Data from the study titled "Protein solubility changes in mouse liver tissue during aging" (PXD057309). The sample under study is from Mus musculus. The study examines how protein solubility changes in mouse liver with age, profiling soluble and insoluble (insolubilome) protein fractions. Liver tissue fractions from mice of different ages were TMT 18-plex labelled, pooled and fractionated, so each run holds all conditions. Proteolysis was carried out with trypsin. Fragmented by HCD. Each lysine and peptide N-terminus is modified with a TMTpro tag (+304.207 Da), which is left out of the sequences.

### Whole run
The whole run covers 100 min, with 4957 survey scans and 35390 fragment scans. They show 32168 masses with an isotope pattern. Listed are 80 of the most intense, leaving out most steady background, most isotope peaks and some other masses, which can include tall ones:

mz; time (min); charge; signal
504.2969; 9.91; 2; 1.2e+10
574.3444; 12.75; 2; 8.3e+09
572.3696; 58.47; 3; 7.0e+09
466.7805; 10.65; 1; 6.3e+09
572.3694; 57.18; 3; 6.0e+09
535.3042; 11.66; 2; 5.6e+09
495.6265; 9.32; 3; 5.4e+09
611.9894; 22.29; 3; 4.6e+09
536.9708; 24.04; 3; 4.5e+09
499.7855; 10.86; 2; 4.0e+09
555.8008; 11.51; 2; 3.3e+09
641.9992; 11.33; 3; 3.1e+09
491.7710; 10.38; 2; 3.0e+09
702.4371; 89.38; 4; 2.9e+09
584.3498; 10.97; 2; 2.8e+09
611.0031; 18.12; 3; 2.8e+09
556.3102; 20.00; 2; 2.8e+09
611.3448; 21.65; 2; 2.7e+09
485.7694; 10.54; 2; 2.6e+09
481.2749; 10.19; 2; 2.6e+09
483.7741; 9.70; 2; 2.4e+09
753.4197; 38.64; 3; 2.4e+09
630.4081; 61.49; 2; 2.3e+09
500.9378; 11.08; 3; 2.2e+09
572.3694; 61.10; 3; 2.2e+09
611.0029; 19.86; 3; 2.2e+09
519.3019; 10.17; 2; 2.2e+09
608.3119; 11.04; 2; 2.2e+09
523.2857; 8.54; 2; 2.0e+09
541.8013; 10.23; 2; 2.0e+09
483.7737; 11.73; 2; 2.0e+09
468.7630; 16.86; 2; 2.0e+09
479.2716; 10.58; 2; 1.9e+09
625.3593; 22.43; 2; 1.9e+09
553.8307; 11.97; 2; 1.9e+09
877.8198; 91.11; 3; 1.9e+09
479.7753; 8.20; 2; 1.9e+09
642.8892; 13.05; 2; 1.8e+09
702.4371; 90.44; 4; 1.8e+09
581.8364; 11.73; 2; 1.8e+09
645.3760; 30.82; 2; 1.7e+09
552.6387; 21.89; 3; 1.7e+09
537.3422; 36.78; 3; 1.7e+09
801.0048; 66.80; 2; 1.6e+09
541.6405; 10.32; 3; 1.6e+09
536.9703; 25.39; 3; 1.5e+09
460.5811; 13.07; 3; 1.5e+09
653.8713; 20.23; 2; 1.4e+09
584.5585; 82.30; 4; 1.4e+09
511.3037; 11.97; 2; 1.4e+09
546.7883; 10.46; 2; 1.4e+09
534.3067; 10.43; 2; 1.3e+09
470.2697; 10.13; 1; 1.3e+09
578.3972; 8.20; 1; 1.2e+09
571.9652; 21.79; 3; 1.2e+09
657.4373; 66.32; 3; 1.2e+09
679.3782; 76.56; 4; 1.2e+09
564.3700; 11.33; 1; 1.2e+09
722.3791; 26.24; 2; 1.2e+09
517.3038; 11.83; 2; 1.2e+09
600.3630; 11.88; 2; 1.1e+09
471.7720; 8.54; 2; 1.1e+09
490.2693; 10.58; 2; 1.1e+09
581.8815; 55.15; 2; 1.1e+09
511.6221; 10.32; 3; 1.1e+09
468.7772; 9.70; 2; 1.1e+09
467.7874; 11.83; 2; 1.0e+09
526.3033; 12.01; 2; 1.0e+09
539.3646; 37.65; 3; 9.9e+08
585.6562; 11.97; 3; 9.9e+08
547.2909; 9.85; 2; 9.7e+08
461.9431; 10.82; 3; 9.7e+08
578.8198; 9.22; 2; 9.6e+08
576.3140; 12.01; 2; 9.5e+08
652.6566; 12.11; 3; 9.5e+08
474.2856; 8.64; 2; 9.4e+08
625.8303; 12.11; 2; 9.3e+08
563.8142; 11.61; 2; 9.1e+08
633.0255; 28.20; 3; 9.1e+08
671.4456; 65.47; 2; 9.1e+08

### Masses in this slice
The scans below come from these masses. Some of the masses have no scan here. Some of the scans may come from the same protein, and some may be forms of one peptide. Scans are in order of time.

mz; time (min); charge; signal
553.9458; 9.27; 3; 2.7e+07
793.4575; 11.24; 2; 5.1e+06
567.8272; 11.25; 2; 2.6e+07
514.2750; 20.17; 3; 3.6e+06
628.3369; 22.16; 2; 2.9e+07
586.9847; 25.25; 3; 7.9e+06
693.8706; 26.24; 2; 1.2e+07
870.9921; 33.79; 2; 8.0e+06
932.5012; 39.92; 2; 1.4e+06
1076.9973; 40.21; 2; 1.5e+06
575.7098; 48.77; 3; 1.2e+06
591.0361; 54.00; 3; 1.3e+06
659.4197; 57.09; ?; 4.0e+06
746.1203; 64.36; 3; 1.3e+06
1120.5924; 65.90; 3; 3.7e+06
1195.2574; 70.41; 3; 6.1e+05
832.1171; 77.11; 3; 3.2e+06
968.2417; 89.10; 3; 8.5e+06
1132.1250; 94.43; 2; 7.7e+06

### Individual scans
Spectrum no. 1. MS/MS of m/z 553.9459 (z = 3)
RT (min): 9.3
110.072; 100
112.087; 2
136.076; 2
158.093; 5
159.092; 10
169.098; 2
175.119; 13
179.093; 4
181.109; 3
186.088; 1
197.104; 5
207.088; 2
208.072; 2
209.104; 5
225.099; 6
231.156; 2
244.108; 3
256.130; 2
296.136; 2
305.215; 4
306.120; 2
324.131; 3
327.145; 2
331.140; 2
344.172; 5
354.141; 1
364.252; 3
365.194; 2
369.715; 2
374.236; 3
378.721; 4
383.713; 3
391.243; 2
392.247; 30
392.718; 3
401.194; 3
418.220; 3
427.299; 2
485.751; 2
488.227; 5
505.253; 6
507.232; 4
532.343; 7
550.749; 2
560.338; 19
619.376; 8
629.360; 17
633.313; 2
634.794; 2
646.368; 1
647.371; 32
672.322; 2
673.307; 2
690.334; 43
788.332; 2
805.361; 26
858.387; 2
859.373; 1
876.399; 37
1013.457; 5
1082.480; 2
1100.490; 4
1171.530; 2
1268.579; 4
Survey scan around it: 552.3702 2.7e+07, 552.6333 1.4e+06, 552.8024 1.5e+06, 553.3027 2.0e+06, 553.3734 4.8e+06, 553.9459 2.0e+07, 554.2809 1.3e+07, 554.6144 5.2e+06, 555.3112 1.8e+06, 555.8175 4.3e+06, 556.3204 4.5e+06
Sequence: SPASHADGQSGWR (near certain)
From: Transcriptional repressor NF-X1 (Nfx1, B1AY10)
Labelled peaks: H immonium at 110.072 | y6 at 690.334 | y8 at 876.399 | b4 at 647.371 | b1 at 392.247 | y7 at 805.361 | b3 at 560.338 | b4-H2O at 629.360 | y1 at 175.119 | W immonium at 159.092 | a4 at 619.376 | a3 at 532.343 | internal SH at 225.099 | y4 at 505.253 | y4-NH3 at 488.227 | internal SH-CO at 197.104 | y9 at 1013.457 | y1-NH3 at 158.093 | y2-NH3 at 344.172 | internal HA at 209.104 | y12 at 1268.579 | y9^2+ at 507.232 | intact tag at 305.215 | y10 at 1100.490 | b5^2+ at 392.718 | y3 at 418.220 | a1 at 364.252 | internal HA-CO at 181.109 | y3-NH3 at 401.194 | b5-H2O^2+ at 383.713 | internal HAD at 324.131 | internal GW at 244.108 | internal ASH at 296.136 | y8-H2O at 858.387 | internal SH-H2O at 207.088 | internal PA at 169.098 | R-NH3 immonium at 112.087 | y12^2+ at 634.794 | y7-NH3 at 788.332 | b7^2+ at 485.751 | internal PAS at 256.130 | y11 at 1171.530 | y6-NH3 at 673.307 | y5 at 633.313 | internal SGW at 331.140 | y10^2+ at 550.749 | y10-H2O at 1082.480 | y6-H2O at 672.322 | y8-NH3 at 859.373 | internal GQ at 186.088

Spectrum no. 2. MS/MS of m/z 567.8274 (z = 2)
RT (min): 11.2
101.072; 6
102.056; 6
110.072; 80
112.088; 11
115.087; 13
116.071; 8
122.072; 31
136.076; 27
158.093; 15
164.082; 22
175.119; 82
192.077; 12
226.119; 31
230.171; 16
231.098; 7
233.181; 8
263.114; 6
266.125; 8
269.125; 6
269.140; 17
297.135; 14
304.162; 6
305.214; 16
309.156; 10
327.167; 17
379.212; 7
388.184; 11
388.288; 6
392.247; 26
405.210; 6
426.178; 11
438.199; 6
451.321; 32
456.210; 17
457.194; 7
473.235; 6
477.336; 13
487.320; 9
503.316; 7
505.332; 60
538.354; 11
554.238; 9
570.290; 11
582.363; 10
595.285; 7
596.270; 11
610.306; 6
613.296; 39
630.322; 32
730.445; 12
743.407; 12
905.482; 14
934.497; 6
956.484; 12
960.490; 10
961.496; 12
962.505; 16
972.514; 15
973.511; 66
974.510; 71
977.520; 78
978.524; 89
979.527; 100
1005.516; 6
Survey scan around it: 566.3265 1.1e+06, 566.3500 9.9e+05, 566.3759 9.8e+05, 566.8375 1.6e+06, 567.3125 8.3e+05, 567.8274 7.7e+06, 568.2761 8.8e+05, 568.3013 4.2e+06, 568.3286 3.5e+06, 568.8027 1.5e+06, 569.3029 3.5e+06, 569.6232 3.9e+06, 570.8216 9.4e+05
Sequence: SLPQTER (near certain)
From: AN1-type zinc finger protein 1 (Zfand1, Q8BFR6)
Labelled peaks: y1 at 175.119 | b2 at 505.332 | y5-NH3 at 613.296 | y5 at 630.322 | b1 at 392.247 | internal PQTE at 456.210 | internal PQT at 327.167 | intact tag at 305.214 | y1-NH3 at 158.093 | a2 at 477.336 | b4 at 730.445 | y6 at 743.407 | R-NH3 immonium at 112.088 | y3-NH3 at 388.184 | internal PQT-H2O at 309.156 | b2-H2O at 487.320 | Q immonium at 101.072 | y3 at 405.210 | E immonium at 102.056 | y2 at 304.162

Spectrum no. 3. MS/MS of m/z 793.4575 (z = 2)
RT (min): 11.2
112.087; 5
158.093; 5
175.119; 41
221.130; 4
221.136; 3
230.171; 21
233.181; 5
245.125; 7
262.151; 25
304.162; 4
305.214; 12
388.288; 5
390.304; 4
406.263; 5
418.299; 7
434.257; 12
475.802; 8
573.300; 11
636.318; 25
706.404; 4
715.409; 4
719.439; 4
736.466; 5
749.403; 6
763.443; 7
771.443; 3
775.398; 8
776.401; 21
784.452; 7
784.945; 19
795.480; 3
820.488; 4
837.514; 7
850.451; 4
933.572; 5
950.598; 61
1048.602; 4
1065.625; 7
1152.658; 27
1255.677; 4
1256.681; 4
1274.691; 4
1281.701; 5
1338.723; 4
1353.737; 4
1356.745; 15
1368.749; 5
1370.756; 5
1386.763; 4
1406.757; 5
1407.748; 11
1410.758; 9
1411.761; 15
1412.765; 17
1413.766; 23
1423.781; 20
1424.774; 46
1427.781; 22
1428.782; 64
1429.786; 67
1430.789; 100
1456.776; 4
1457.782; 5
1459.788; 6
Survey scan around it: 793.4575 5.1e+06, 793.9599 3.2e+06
Sequence: ESDITKER (near certain)
From: T-complex protein 1 subunit alpha (Tcp1, P11983)
Labelled peaks: y5 at 950.598 | y1 at 175.119 | y7 at 1152.658 | b3 at 636.318 | precursor-NH3^2+ at 784.945 | intact tag at 305.214 | b1 at 434.257 | y5^2+ at 475.802 | y4 at 837.514 | precursor-H2O^2+ at 784.452 | y6 at 1065.625 | b4 at 749.403 | y5-NH3 at 933.572 | y3 at 736.466 | y1-NH3 at 158.093 | R-NH3 immonium at 112.087 | a1 at 406.263 | y3-NH3 at 719.439 | b5 at 850.451 | y4-NH3 at 820.488 | b7^2+ at 706.404 | y6-NH3 at 1048.602 | y2 at 304.162

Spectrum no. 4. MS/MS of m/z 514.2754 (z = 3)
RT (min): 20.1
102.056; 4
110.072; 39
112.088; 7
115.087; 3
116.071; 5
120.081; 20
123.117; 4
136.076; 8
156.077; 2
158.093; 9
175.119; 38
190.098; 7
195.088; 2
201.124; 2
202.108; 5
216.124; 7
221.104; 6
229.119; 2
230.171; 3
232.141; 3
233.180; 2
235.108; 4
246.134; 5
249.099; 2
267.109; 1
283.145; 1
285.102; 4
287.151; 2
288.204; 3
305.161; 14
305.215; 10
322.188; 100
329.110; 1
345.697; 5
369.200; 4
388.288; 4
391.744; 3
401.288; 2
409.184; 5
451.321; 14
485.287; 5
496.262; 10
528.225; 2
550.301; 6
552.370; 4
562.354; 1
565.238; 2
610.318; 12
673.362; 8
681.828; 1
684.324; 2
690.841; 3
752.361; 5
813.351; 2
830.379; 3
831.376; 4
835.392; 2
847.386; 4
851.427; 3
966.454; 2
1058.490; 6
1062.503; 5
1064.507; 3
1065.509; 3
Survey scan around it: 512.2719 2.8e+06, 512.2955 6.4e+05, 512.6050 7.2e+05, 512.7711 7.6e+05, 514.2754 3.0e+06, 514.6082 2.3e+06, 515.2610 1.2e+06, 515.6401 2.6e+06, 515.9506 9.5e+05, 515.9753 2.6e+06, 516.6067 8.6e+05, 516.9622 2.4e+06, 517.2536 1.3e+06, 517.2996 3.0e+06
Sequence: NRDVSDLDFR (near certain)
From: RNA binding motif protein 6 (Rbm6, S4R1W5)
Labelled peaks: y2 at 322.188 | y1 at 175.119 | F immonium at 120.081 | y2-NH3 at 305.161 | b8^2+ at 610.318 | intact tag at 305.215 | b6^2+ at 496.262 | y1-NH3 at 158.093 | b3-NH3 at 673.362 | R-NH3 immonium at 112.088 | y4 at 550.301 | y6 at 752.361 | b3^2+ at 345.697 | y7 at 851.427 | internal DL at 229.119 | internal DL-CO at 201.124 | y8 at 966.454

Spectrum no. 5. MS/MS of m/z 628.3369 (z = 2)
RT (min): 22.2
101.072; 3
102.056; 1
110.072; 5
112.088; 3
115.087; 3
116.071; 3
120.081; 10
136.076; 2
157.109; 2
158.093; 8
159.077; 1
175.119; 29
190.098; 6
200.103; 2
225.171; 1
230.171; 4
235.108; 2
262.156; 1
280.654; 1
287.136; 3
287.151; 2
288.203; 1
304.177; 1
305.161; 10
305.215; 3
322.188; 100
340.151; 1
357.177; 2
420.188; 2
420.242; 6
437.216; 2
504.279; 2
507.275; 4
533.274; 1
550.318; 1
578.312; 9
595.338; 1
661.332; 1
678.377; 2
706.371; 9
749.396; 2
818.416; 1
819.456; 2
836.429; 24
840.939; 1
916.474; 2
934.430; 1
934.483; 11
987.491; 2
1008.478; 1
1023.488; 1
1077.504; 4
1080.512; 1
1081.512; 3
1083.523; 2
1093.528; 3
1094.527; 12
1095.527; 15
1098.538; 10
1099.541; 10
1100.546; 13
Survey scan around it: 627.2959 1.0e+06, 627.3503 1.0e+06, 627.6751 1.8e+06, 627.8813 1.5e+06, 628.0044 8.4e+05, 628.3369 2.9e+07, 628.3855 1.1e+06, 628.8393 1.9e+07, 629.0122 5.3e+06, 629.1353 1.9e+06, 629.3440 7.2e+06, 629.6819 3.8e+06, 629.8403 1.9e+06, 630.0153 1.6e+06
Sequence: DSAQLDFR (near certain)
From: RNA binding motif protein 6 (Rbm6, S4R1W5)
Labelled peaks: y2 at 322.188 | y1 at 175.119 | y7 at 836.429 | b6 at 934.483 | F immonium at 120.081 | y2-NH3 at 305.161 | b4 at 706.371 | b3 at 578.312 | y1-NH3 at 158.093 | b1 at 420.242 | b2 at 507.275 | R-NH3 immonium at 112.088 | intact tag at 305.215 | Q immonium at 101.072 | internal SAQ at 287.136 | y3 at 437.216 | y3-NH3 at 420.188 | b5 at 819.456 | a4 at 678.377 | internal QLD at 357.177 | y1-H2O at 157.109 | b6-H2O at 916.474 | internal AQ at 200.103 | y6 at 749.396 | y7-H2O at 818.416 | internal SA at 159.077 | y4-NH3 at 533.274 | a3 at 550.318 | y2-H2O at 304.177 | y5-NH3 at 661.332

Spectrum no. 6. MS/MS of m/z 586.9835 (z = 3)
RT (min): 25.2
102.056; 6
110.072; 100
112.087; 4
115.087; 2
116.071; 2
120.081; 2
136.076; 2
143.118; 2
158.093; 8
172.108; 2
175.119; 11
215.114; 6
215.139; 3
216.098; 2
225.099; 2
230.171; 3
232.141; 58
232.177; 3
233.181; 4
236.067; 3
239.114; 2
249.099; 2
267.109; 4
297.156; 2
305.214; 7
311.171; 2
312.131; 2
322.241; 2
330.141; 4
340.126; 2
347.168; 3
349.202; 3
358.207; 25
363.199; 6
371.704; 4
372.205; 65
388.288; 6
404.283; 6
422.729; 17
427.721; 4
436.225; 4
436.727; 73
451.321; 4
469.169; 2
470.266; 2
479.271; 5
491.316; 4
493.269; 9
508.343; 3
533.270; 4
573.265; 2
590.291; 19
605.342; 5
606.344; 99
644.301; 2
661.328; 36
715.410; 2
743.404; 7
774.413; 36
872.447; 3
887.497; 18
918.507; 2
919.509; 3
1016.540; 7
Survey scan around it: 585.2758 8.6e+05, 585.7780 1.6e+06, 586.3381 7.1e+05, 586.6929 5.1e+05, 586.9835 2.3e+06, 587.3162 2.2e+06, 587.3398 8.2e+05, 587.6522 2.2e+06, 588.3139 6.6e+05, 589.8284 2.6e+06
Sequence: VSDHEILAGSVDGR (near certain)
From: WD repeat domain-containing protein 83 (Wdr83, Q9DAJ4)
Labelled peaks: H immonium at 110.072 | b3 at 606.344 | b5^2+ at 436.727 | b4^2+ at 372.205 | y2 at 232.141 | y8 at 774.413 | y7 at 661.328 | y6 at 590.291 | y9 at 887.497 | y1 at 175.119 | b6^2+ at 493.269 | y1-NH3 at 158.093 | intact tag at 305.214 | y10 at 1016.540 | b4 at 743.404 | b4-H2O^2+ at 363.199 | y2-NH3 at 215.114 | E immonium at 102.056 | b1 at 404.283 | b5-H2O^2+ at 427.721 | y3-NH3 at 330.141 | internal HE at 267.109 | b2 at 491.316 | R-NH3 immonium at 112.087 | y5 at 533.270 | b5 at 872.447 | y3 at 347.168 | internal HE-H2O at 249.099 | a4 at 715.410 | internal AGS at 216.098 | y7-NH3 at 644.301 | y6-NH3 at 573.265 | internal SDH at 340.126 | internal HE-CO at 239.114 | internal SDHE at 469.169

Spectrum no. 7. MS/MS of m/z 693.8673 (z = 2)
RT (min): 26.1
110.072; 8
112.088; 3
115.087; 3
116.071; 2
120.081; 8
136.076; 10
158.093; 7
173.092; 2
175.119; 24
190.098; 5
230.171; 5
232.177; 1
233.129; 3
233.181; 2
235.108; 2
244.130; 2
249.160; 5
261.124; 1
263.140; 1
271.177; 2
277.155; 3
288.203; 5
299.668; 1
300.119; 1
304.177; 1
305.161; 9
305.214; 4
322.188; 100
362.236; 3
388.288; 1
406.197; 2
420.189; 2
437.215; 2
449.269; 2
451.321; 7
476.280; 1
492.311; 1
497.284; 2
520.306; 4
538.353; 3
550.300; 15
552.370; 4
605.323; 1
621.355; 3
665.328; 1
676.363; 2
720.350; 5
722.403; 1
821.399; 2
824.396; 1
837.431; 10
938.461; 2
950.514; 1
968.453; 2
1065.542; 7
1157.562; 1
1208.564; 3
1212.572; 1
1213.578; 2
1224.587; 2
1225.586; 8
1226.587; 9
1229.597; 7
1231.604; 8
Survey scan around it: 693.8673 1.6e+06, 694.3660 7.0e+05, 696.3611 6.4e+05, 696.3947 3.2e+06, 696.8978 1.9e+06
Sequence: GSATTDLDFR (near certain)
From: RNA binding motif protein 6 (Rbm6, S4R1W5)
Labelled peaks: y2 at 322.188 | y1 at 175.119 | y4 at 550.300 | b6 at 837.431 | y2-NH3 at 305.161 | F immonium at 120.081 | y1-NH3 at 158.093 | b8 at 1065.542 | b3 at 520.306 | intact tag at 305.214 | b4 at 621.355 | R-NH3 immonium at 112.088 | b1 at 362.236 | internal AT at 173.092 | b2 at 449.269 | y3 at 437.215 | y3-NH3 at 420.189 | y8 at 938.461 | y2-H2O at 304.177 | a3 at 492.311 | b5 at 722.403 | y5 at 665.328 | b7 at 950.514

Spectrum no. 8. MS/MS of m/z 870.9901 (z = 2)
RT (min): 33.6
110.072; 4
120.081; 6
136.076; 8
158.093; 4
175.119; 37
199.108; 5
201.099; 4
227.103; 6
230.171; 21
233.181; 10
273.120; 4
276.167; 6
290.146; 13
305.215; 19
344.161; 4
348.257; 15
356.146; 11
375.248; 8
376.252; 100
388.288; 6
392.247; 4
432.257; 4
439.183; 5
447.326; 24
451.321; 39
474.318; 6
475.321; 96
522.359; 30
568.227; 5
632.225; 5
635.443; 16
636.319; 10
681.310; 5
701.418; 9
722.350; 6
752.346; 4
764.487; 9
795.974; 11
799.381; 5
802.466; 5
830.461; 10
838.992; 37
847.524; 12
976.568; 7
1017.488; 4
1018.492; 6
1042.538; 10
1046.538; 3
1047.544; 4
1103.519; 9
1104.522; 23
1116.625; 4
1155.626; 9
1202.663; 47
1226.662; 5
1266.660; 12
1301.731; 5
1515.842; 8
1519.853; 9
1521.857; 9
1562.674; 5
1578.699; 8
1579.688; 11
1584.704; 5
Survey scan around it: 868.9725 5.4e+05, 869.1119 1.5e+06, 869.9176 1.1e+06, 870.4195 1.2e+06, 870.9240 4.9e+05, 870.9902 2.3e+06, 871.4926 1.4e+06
Sequence: AVPEEM(+15.99)ELAK (near certain)
From: Dihydropyrimidine dehydrogenase [NADP(+)] (Dpyd, Q8CHR6)
Labelled peaks: b1 at 376.252 | b2 at 475.321 | y8-CH4SO at 1202.663 | y1 at 451.321 | precursor-CH4SO^2+ at 838.992 | y2 at 522.359 | a2 at 447.326 | intact tag at 305.215 | y3 at 635.443 | a1 at 348.257 | y8 at 1266.660 | y5-CH4SO at 847.524 | internal PEE at 356.146 | b5 at 830.461 | b7-CH4SO at 1042.538 | y4 at 764.487 | b4 at 701.418 | b8-CH4SO at 1155.626 | y6-CH4SO at 976.568 | internal PE at 227.103 | internal PE-CO at 199.108 | b9-CH4SO at 1226.662 | internal PEEM(+15.99)E at 632.225 | y9-CH4SO at 1301.731 | a5 at 802.466

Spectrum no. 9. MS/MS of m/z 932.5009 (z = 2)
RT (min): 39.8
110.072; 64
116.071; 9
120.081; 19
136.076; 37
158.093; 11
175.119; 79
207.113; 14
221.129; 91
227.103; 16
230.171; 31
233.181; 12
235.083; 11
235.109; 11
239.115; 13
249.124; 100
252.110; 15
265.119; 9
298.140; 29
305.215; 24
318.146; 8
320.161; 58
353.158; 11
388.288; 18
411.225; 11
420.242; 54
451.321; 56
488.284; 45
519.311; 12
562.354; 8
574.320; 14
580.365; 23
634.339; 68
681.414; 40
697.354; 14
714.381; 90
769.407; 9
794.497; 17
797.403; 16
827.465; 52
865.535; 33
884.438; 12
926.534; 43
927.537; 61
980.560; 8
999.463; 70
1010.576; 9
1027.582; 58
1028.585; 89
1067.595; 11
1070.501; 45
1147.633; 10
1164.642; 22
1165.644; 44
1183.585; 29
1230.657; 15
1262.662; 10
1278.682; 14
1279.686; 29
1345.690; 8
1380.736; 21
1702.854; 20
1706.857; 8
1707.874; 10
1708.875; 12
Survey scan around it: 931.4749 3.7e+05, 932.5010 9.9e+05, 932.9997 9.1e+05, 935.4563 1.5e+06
Sequence: DVDYSDALTEK (near certain)
From: SWI/SNF-related matrix-associated actin-dependent regulator of chromatin subfamily A member 2 (Smarca2, Q6DIC0)
Labelled peaks: b6 at 999.463 | b3 at 634.339 | y1 at 451.321 | b1 at 420.242 | b7 at 1070.501 | y3 at 681.414 | Y immonium at 136.076 | y5 at 865.535 | b8 at 1183.585 | intact tag at 305.215 | y2 at 580.365 | y4 at 794.497 | b4 at 797.403 | y8 at 1230.657 | b5 at 884.438 | b2 at 519.311 | y7 at 1067.595 | a4 at 769.407 | y6 at 980.560 | y2-H2O at 562.354 | y9 at 1345.690

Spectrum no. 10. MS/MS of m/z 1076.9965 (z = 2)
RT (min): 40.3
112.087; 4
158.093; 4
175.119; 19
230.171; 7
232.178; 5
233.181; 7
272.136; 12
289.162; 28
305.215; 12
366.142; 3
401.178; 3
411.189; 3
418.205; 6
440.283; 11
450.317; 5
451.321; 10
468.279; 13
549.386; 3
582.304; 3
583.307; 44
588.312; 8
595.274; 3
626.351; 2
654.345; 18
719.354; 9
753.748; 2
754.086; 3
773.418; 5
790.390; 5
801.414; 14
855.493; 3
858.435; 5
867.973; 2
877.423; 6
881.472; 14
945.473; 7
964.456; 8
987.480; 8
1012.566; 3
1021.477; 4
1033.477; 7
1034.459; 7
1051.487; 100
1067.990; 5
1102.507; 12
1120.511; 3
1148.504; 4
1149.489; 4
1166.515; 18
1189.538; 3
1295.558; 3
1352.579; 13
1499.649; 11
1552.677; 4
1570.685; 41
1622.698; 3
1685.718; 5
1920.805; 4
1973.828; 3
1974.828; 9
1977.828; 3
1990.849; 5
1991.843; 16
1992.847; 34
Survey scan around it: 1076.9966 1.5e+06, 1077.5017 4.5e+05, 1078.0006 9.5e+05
Sequence: YDAFGEDSSSAMGIENR (near certain)
From: Nucleolar protein 58 (Nop58, Q6DFW4)
Labelled peaks: y10 at 1051.487 | b2 at 583.307 | y15 at 1570.685 | y2 at 289.162 | y1 at 175.119 | b3 at 654.345 | y11 at 1166.515 | b4 at 801.414 | y13 at 1352.579 | b1 at 468.279 | b7 at 1102.507 | y2-NH3 at 272.136 | intact tag at 305.215 | y14 at 1499.649 | a1 at 440.283 | y6 at 719.354 | y9 at 964.456 | b6 at 987.480 | y5 at 588.312 | y10-NH3 at 1034.459 | y10-H2O at 1033.477 | y8 at 877.423 | y3 at 418.205 | y7 at 790.390 | a4 at 773.418 | b5 at 858.435 | y16 at 1685.718 | precursor-H2O^2+ at 1067.990 | y1-NH3 at 158.093 | y11-H2O at 1148.504 | y15-H2O at 1552.677 | y11-NH3 at 1149.489 | R-NH3 immonium at 112.087 | b8 at 1189.538 | b13 at 1622.698 | y3-NH3 at 401.178 | y12 at 1295.558 | a3 at 626.351

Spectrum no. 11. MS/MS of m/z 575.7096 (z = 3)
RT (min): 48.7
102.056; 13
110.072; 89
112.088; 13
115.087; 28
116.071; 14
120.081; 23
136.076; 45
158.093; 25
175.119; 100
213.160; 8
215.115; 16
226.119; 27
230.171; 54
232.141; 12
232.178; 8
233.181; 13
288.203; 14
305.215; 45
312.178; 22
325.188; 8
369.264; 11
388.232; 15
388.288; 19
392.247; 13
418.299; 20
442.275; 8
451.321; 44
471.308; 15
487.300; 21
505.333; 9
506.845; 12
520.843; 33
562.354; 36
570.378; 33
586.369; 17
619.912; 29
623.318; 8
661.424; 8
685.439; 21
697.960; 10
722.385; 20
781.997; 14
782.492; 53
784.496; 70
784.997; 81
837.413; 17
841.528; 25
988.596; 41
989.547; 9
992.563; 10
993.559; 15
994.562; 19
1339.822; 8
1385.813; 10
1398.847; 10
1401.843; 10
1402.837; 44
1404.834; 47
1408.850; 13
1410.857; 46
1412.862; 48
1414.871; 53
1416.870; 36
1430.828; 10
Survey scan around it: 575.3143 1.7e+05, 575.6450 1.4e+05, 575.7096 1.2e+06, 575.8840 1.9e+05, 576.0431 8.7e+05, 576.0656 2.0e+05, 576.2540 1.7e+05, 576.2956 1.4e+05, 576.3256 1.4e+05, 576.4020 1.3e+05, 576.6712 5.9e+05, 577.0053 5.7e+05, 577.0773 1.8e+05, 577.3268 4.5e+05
Sequence: KFGVVVVGVGR (near certain)
From: Biliverdin reductase A (Blvra, Q9CY64)
Labelled peaks: y1 at 175.119 | intact tag at 305.215 | y10 at 988.596 | b4^2+ at 520.843 | b5^2+ at 570.378 | b6^2+ at 619.912 | y9 at 841.528 | y1-NH3 at 158.093 | F immonium at 120.081 | y5 at 487.300 | y7 at 685.439 | y6 at 586.369 | y2-NH3 at 215.115 | b3^2+ at 471.308 | y4 at 388.232 | R-NH3 immonium at 112.088 | y2 at 232.141 | b1^2+ at 369.264 | b8^2+ at 697.960

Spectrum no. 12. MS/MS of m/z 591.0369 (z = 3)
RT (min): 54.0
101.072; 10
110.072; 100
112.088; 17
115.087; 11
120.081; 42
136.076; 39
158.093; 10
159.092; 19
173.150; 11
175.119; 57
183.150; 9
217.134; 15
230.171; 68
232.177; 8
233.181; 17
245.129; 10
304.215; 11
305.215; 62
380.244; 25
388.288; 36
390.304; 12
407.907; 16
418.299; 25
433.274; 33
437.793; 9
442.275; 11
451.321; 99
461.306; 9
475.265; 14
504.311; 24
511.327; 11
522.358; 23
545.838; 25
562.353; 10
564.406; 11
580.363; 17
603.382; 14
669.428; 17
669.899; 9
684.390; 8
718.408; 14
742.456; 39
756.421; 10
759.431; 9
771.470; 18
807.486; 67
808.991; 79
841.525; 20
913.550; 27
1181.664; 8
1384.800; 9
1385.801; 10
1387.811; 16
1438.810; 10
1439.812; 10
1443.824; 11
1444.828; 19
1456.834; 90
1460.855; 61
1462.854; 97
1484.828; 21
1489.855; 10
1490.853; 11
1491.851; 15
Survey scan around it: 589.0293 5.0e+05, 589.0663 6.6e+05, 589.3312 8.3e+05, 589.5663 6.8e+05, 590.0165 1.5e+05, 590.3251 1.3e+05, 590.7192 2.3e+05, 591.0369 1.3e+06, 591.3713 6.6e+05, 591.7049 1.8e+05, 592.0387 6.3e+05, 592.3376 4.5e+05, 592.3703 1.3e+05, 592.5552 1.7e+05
Sequence: QAVRVPFFAK (near certain)
From: Dihydropyrimidine dehydrogenase [NADP(+)] (Dpyd, Q8CHR6)
Labelled peaks: y1 at 451.321 | intact tag at 305.215 | F immonium at 120.081 | b4-NH3 at 742.456 | b1 at 433.274 | y5 at 913.550 | b4^2+ at 380.244 | b2 at 504.311 | y2 at 522.358 | b5-NH3 at 841.525 | R-NH3 immonium at 112.088 | y3 at 669.428 | b3 at 603.382 | Q immonium at 101.072

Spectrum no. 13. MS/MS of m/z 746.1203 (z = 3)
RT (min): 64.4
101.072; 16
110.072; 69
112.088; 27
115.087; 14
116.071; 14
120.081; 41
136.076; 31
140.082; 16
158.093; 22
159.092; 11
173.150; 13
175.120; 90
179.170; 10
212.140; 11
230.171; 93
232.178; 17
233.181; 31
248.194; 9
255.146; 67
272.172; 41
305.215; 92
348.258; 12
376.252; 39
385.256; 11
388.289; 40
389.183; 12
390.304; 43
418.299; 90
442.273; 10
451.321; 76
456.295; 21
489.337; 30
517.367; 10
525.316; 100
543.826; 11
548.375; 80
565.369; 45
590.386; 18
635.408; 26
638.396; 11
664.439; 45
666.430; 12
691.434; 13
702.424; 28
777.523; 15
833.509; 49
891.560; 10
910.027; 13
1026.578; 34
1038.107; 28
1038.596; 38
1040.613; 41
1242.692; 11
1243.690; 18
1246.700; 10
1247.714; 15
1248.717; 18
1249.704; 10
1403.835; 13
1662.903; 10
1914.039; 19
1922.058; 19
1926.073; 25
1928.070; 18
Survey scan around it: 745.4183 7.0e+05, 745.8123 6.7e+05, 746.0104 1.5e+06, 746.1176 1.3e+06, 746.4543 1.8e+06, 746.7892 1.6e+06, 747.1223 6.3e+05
Sequence: IFVLNQLRDPTSPK (near certain)
From: eIF-2-alpha kinase GCN2 (Eif2ak4, Q9QZ05)
Labelled peaks: intact tag at 305.215 | b1 at 418.299 | y2 at 548.375 | y1 at 451.321 | y5 at 833.509 | b3 at 664.439 | b2 at 565.369 | a1 at 390.304 | F immonium at 120.081 | b9^2+ at 702.424 | R-NH3 immonium at 112.088 | y3 at 635.408 | Q immonium at 101.072 | b4 at 777.523 | y13^2+ at 910.027 | b9 at 1403.835 | b5 at 891.560

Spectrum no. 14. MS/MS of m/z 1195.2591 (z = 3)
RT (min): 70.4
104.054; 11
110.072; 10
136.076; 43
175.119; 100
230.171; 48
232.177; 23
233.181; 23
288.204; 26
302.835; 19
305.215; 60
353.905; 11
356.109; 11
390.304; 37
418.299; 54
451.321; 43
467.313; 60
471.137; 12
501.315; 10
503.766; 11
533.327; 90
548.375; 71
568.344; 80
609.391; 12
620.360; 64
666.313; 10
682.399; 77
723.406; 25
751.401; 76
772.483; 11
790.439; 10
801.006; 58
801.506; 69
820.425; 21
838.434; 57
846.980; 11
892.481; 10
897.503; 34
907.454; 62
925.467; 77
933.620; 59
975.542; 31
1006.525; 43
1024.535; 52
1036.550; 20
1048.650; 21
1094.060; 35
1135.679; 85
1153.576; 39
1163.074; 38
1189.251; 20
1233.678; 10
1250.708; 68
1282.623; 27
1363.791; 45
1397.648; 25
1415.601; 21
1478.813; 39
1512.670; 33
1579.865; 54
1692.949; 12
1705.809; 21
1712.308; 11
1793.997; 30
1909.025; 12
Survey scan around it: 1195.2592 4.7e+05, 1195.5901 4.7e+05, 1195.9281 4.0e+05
Sequence: LDSMSSVEEDDYDTLTDIDSDKNVIR (near certain)
From: SID1 transmembrane family member 2 (Sidt2, Q8CIF6)
Labelled peaks: y1 at 175.119 | b2 at 533.327 | y7 at 1135.679 | y7^2+ at 568.344 | y9^2+ at 682.399 | b6 at 925.467 | b4 at 751.401 | y8 at 1250.708 | b3 at 620.360 | b6-H2O at 907.454 | y5^2+ at 467.313 | intact tag at 305.215 | y5 at 933.620 | b5 at 838.434 | b1 at 418.299 | y11 at 1579.865 | b7 at 1024.535 | y9 at 1363.791 | Y immonium at 136.076 | b7-H2O at 1006.525 | y10 at 1478.813 | b8 at 1153.576 | a1 at 390.304 | y16^2+ at 1094.060 | y13^2+ at 897.503 | b11 at 1512.670 | y13 at 1793.997 | b9 at 1282.623 | y2 at 288.204 | b10 at 1397.648 | a4 at 723.406 | b5-H2O at 820.425 | y6 at 1048.650 | y15^2+ at 1036.550 | precursor-H2O^3+ at 1189.251 | y12 at 1692.949 | y14 at 1909.025 | y12^2+ at 846.980 | M immonium at 104.054 | y11^2+ at 790.439 | y4 at 501.315 | y8-NH3 at 1233.678

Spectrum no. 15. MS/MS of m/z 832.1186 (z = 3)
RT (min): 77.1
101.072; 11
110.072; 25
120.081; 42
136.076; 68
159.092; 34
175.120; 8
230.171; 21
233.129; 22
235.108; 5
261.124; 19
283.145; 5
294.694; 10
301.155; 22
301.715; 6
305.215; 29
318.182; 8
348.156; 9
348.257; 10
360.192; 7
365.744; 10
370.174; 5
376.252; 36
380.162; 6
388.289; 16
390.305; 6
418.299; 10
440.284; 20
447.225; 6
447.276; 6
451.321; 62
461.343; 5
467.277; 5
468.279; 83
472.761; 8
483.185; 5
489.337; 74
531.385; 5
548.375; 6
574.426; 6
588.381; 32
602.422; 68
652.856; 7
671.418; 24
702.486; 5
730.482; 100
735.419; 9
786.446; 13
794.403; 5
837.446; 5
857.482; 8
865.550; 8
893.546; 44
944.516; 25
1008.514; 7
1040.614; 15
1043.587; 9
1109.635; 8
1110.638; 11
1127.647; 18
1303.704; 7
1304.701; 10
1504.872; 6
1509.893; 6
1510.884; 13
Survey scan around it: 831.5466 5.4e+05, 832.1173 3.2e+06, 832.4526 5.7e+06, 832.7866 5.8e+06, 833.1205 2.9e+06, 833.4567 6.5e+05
Sequence: ALIQYFSPYVSADM(+15.99)HK (near certain)
From: COP9 signalosome complex subunit 1 (Gps1, Q99LD4)
Labelled peaks: b4 at 730.482 | b2 at 489.337 | Y immonium at 136.076 | b3 at 602.422 | y1 at 451.321 | b5 at 893.546 | F immonium at 120.081 | b1 at 376.252 | y2 at 588.381 | intact tag at 305.215 | y6-CH4SO at 944.516 | H immonium at 110.072 | y3-CH4SO at 671.418 | internal PY-CO at 233.129 | internal PY at 261.124 | b7 at 1127.647 | b6 at 1040.614 | y4-CH4SO at 786.446 | b7-H2O isotope at 1110.638 | Q immonium at 101.072 | a1 at 348.257 | y9-CH4SO isotope at 1304.701 | y2^2+ at 294.694 | internal SPY at 348.156 | y3 at 735.419 | y7-CH4SO at 1043.587 | y5-CH4SO at 857.482 | b7-H2O at 1109.635 | a5 at 865.550 | y9-CH4SO at 1303.704 | internal PYV at 360.192 | y6 at 1008.514 | a3 at 574.426 | internal SPYV at 447.225 | a4 at 702.486 | internal FS at 235.108 | a2 at 461.343

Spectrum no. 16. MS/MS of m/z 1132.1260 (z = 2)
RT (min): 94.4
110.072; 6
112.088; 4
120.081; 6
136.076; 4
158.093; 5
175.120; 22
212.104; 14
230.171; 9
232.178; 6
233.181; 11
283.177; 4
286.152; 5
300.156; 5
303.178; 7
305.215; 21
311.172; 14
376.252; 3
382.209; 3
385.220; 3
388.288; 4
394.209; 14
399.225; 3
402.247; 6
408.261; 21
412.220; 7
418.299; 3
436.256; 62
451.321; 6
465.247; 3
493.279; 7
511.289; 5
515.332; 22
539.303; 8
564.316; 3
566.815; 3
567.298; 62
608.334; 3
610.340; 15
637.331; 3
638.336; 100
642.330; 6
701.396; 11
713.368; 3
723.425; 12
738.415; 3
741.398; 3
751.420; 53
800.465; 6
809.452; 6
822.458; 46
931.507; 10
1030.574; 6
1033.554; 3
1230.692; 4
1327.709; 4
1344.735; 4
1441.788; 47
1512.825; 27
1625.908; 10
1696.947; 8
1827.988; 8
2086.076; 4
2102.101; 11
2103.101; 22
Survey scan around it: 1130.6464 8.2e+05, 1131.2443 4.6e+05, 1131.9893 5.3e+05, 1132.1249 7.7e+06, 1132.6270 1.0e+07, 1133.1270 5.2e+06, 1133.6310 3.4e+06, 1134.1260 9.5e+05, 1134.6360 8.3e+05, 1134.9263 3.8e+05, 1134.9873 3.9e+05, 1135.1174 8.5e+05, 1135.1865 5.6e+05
Sequence: MMAIAPNVTVMVGELVGAR (near certain)
From: Nucleolar protein 58 (Nop58, Q6DFW4)
Labelled peaks: b3 at 638.336 | b1 at 436.256 | b2 at 567.298 | b4 at 751.420 | y14 at 1441.788 | b5 at 822.458 | y15 at 1512.825 | y5 at 515.332 | y1 at 175.120 | a1 at 408.261 | intact tag at 305.215 | a3 at 610.340 | internal PN at 212.104 | internal PNV at 311.172 | a4 at 723.425 | y7 at 701.396 | y16 at 1625.908 | y9 at 931.507 | a2 at 539.303 | y17 at 1696.947 | y18 at 1827.988 | internal PNVT at 412.220 | y3 at 303.178 | y10 at 1030.574 | y8 at 800.465 | internal PNVTVM at 642.330 | y4 at 402.247 | y1-NH3 at 158.093 | internal PNVTV at 511.289 | internal GEL at 300.156 | y3-NH3 at 286.152 | y13 at 1344.735 | y13-NH3 at 1327.709 | y12 at 1230.692 | R-NH3 immonium at 112.088 | internal VGEL at 399.225 | y4-NH3 at 385.220 | b7 at 1033.554 | internal APNV at 382.209

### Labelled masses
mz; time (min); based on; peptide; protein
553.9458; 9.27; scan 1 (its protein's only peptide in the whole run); SPASHADGQSGWR; Nfx1 (rests on one peptide)
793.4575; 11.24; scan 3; ESDITKER; Tcp1
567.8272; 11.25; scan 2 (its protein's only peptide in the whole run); SLPQTER; Zfand1 (rests on one peptide)
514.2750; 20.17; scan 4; NRDVSDLDFR; Rbm6
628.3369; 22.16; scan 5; DSAQLDFR; Rbm6
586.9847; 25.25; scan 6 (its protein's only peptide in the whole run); VSDHEILAGSVDGR; Wdr83 (rests on one peptide)
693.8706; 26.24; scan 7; GSATTDLDFR; Rbm6
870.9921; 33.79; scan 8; AVPEEM(+15.99)ELAK; Dpyd
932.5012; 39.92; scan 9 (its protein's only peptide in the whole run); DVDYSDALTEK; Smarca2 (rests on one peptide)
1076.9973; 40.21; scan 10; YDAFGEDSSSAMGIENR; Nop58
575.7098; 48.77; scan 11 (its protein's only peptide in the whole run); KFGVVVVGVGR; Blvra (rests on one peptide)
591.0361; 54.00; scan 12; QAVRVPFFAK; Dpyd
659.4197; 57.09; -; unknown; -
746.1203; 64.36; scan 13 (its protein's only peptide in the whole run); IFVLNQLRDPTSPK; Eif2ak4 (rests on one peptide)
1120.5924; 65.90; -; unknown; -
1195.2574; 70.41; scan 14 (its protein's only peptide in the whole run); LDSMSSVEEDDYDTLTDIDSDKNVIR; Sidt2 (rests on one peptide)
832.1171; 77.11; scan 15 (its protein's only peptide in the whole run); ALIQYFSPYVSADM(+15.99)HK; Gps1 (rests on one peptide)
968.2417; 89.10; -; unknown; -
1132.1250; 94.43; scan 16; MMAIAPNVTVMVGELVGAR; Nop58

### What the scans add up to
- Scans 4, 5 and 7: 3 peptides of RNA binding motif protein 6 (Rbm6, S4R1W5). These scans cover residues 109-116, 217-226 and 239-248 of its 1118 residues.
- Scans 8 and 12: 2 peptides of Dihydropyrimidine dehydrogenase [NADP(+)] (Dpyd, Q8CHR6). These scans cover residues 372-381 and 700-709 of its 1025 residues.
- Scans 10 and 16: 2 peptides of Nucleolar protein 58 (Nop58, Q6DFW4). These scans cover residues 279-297 and 372-388 of its 536 residues.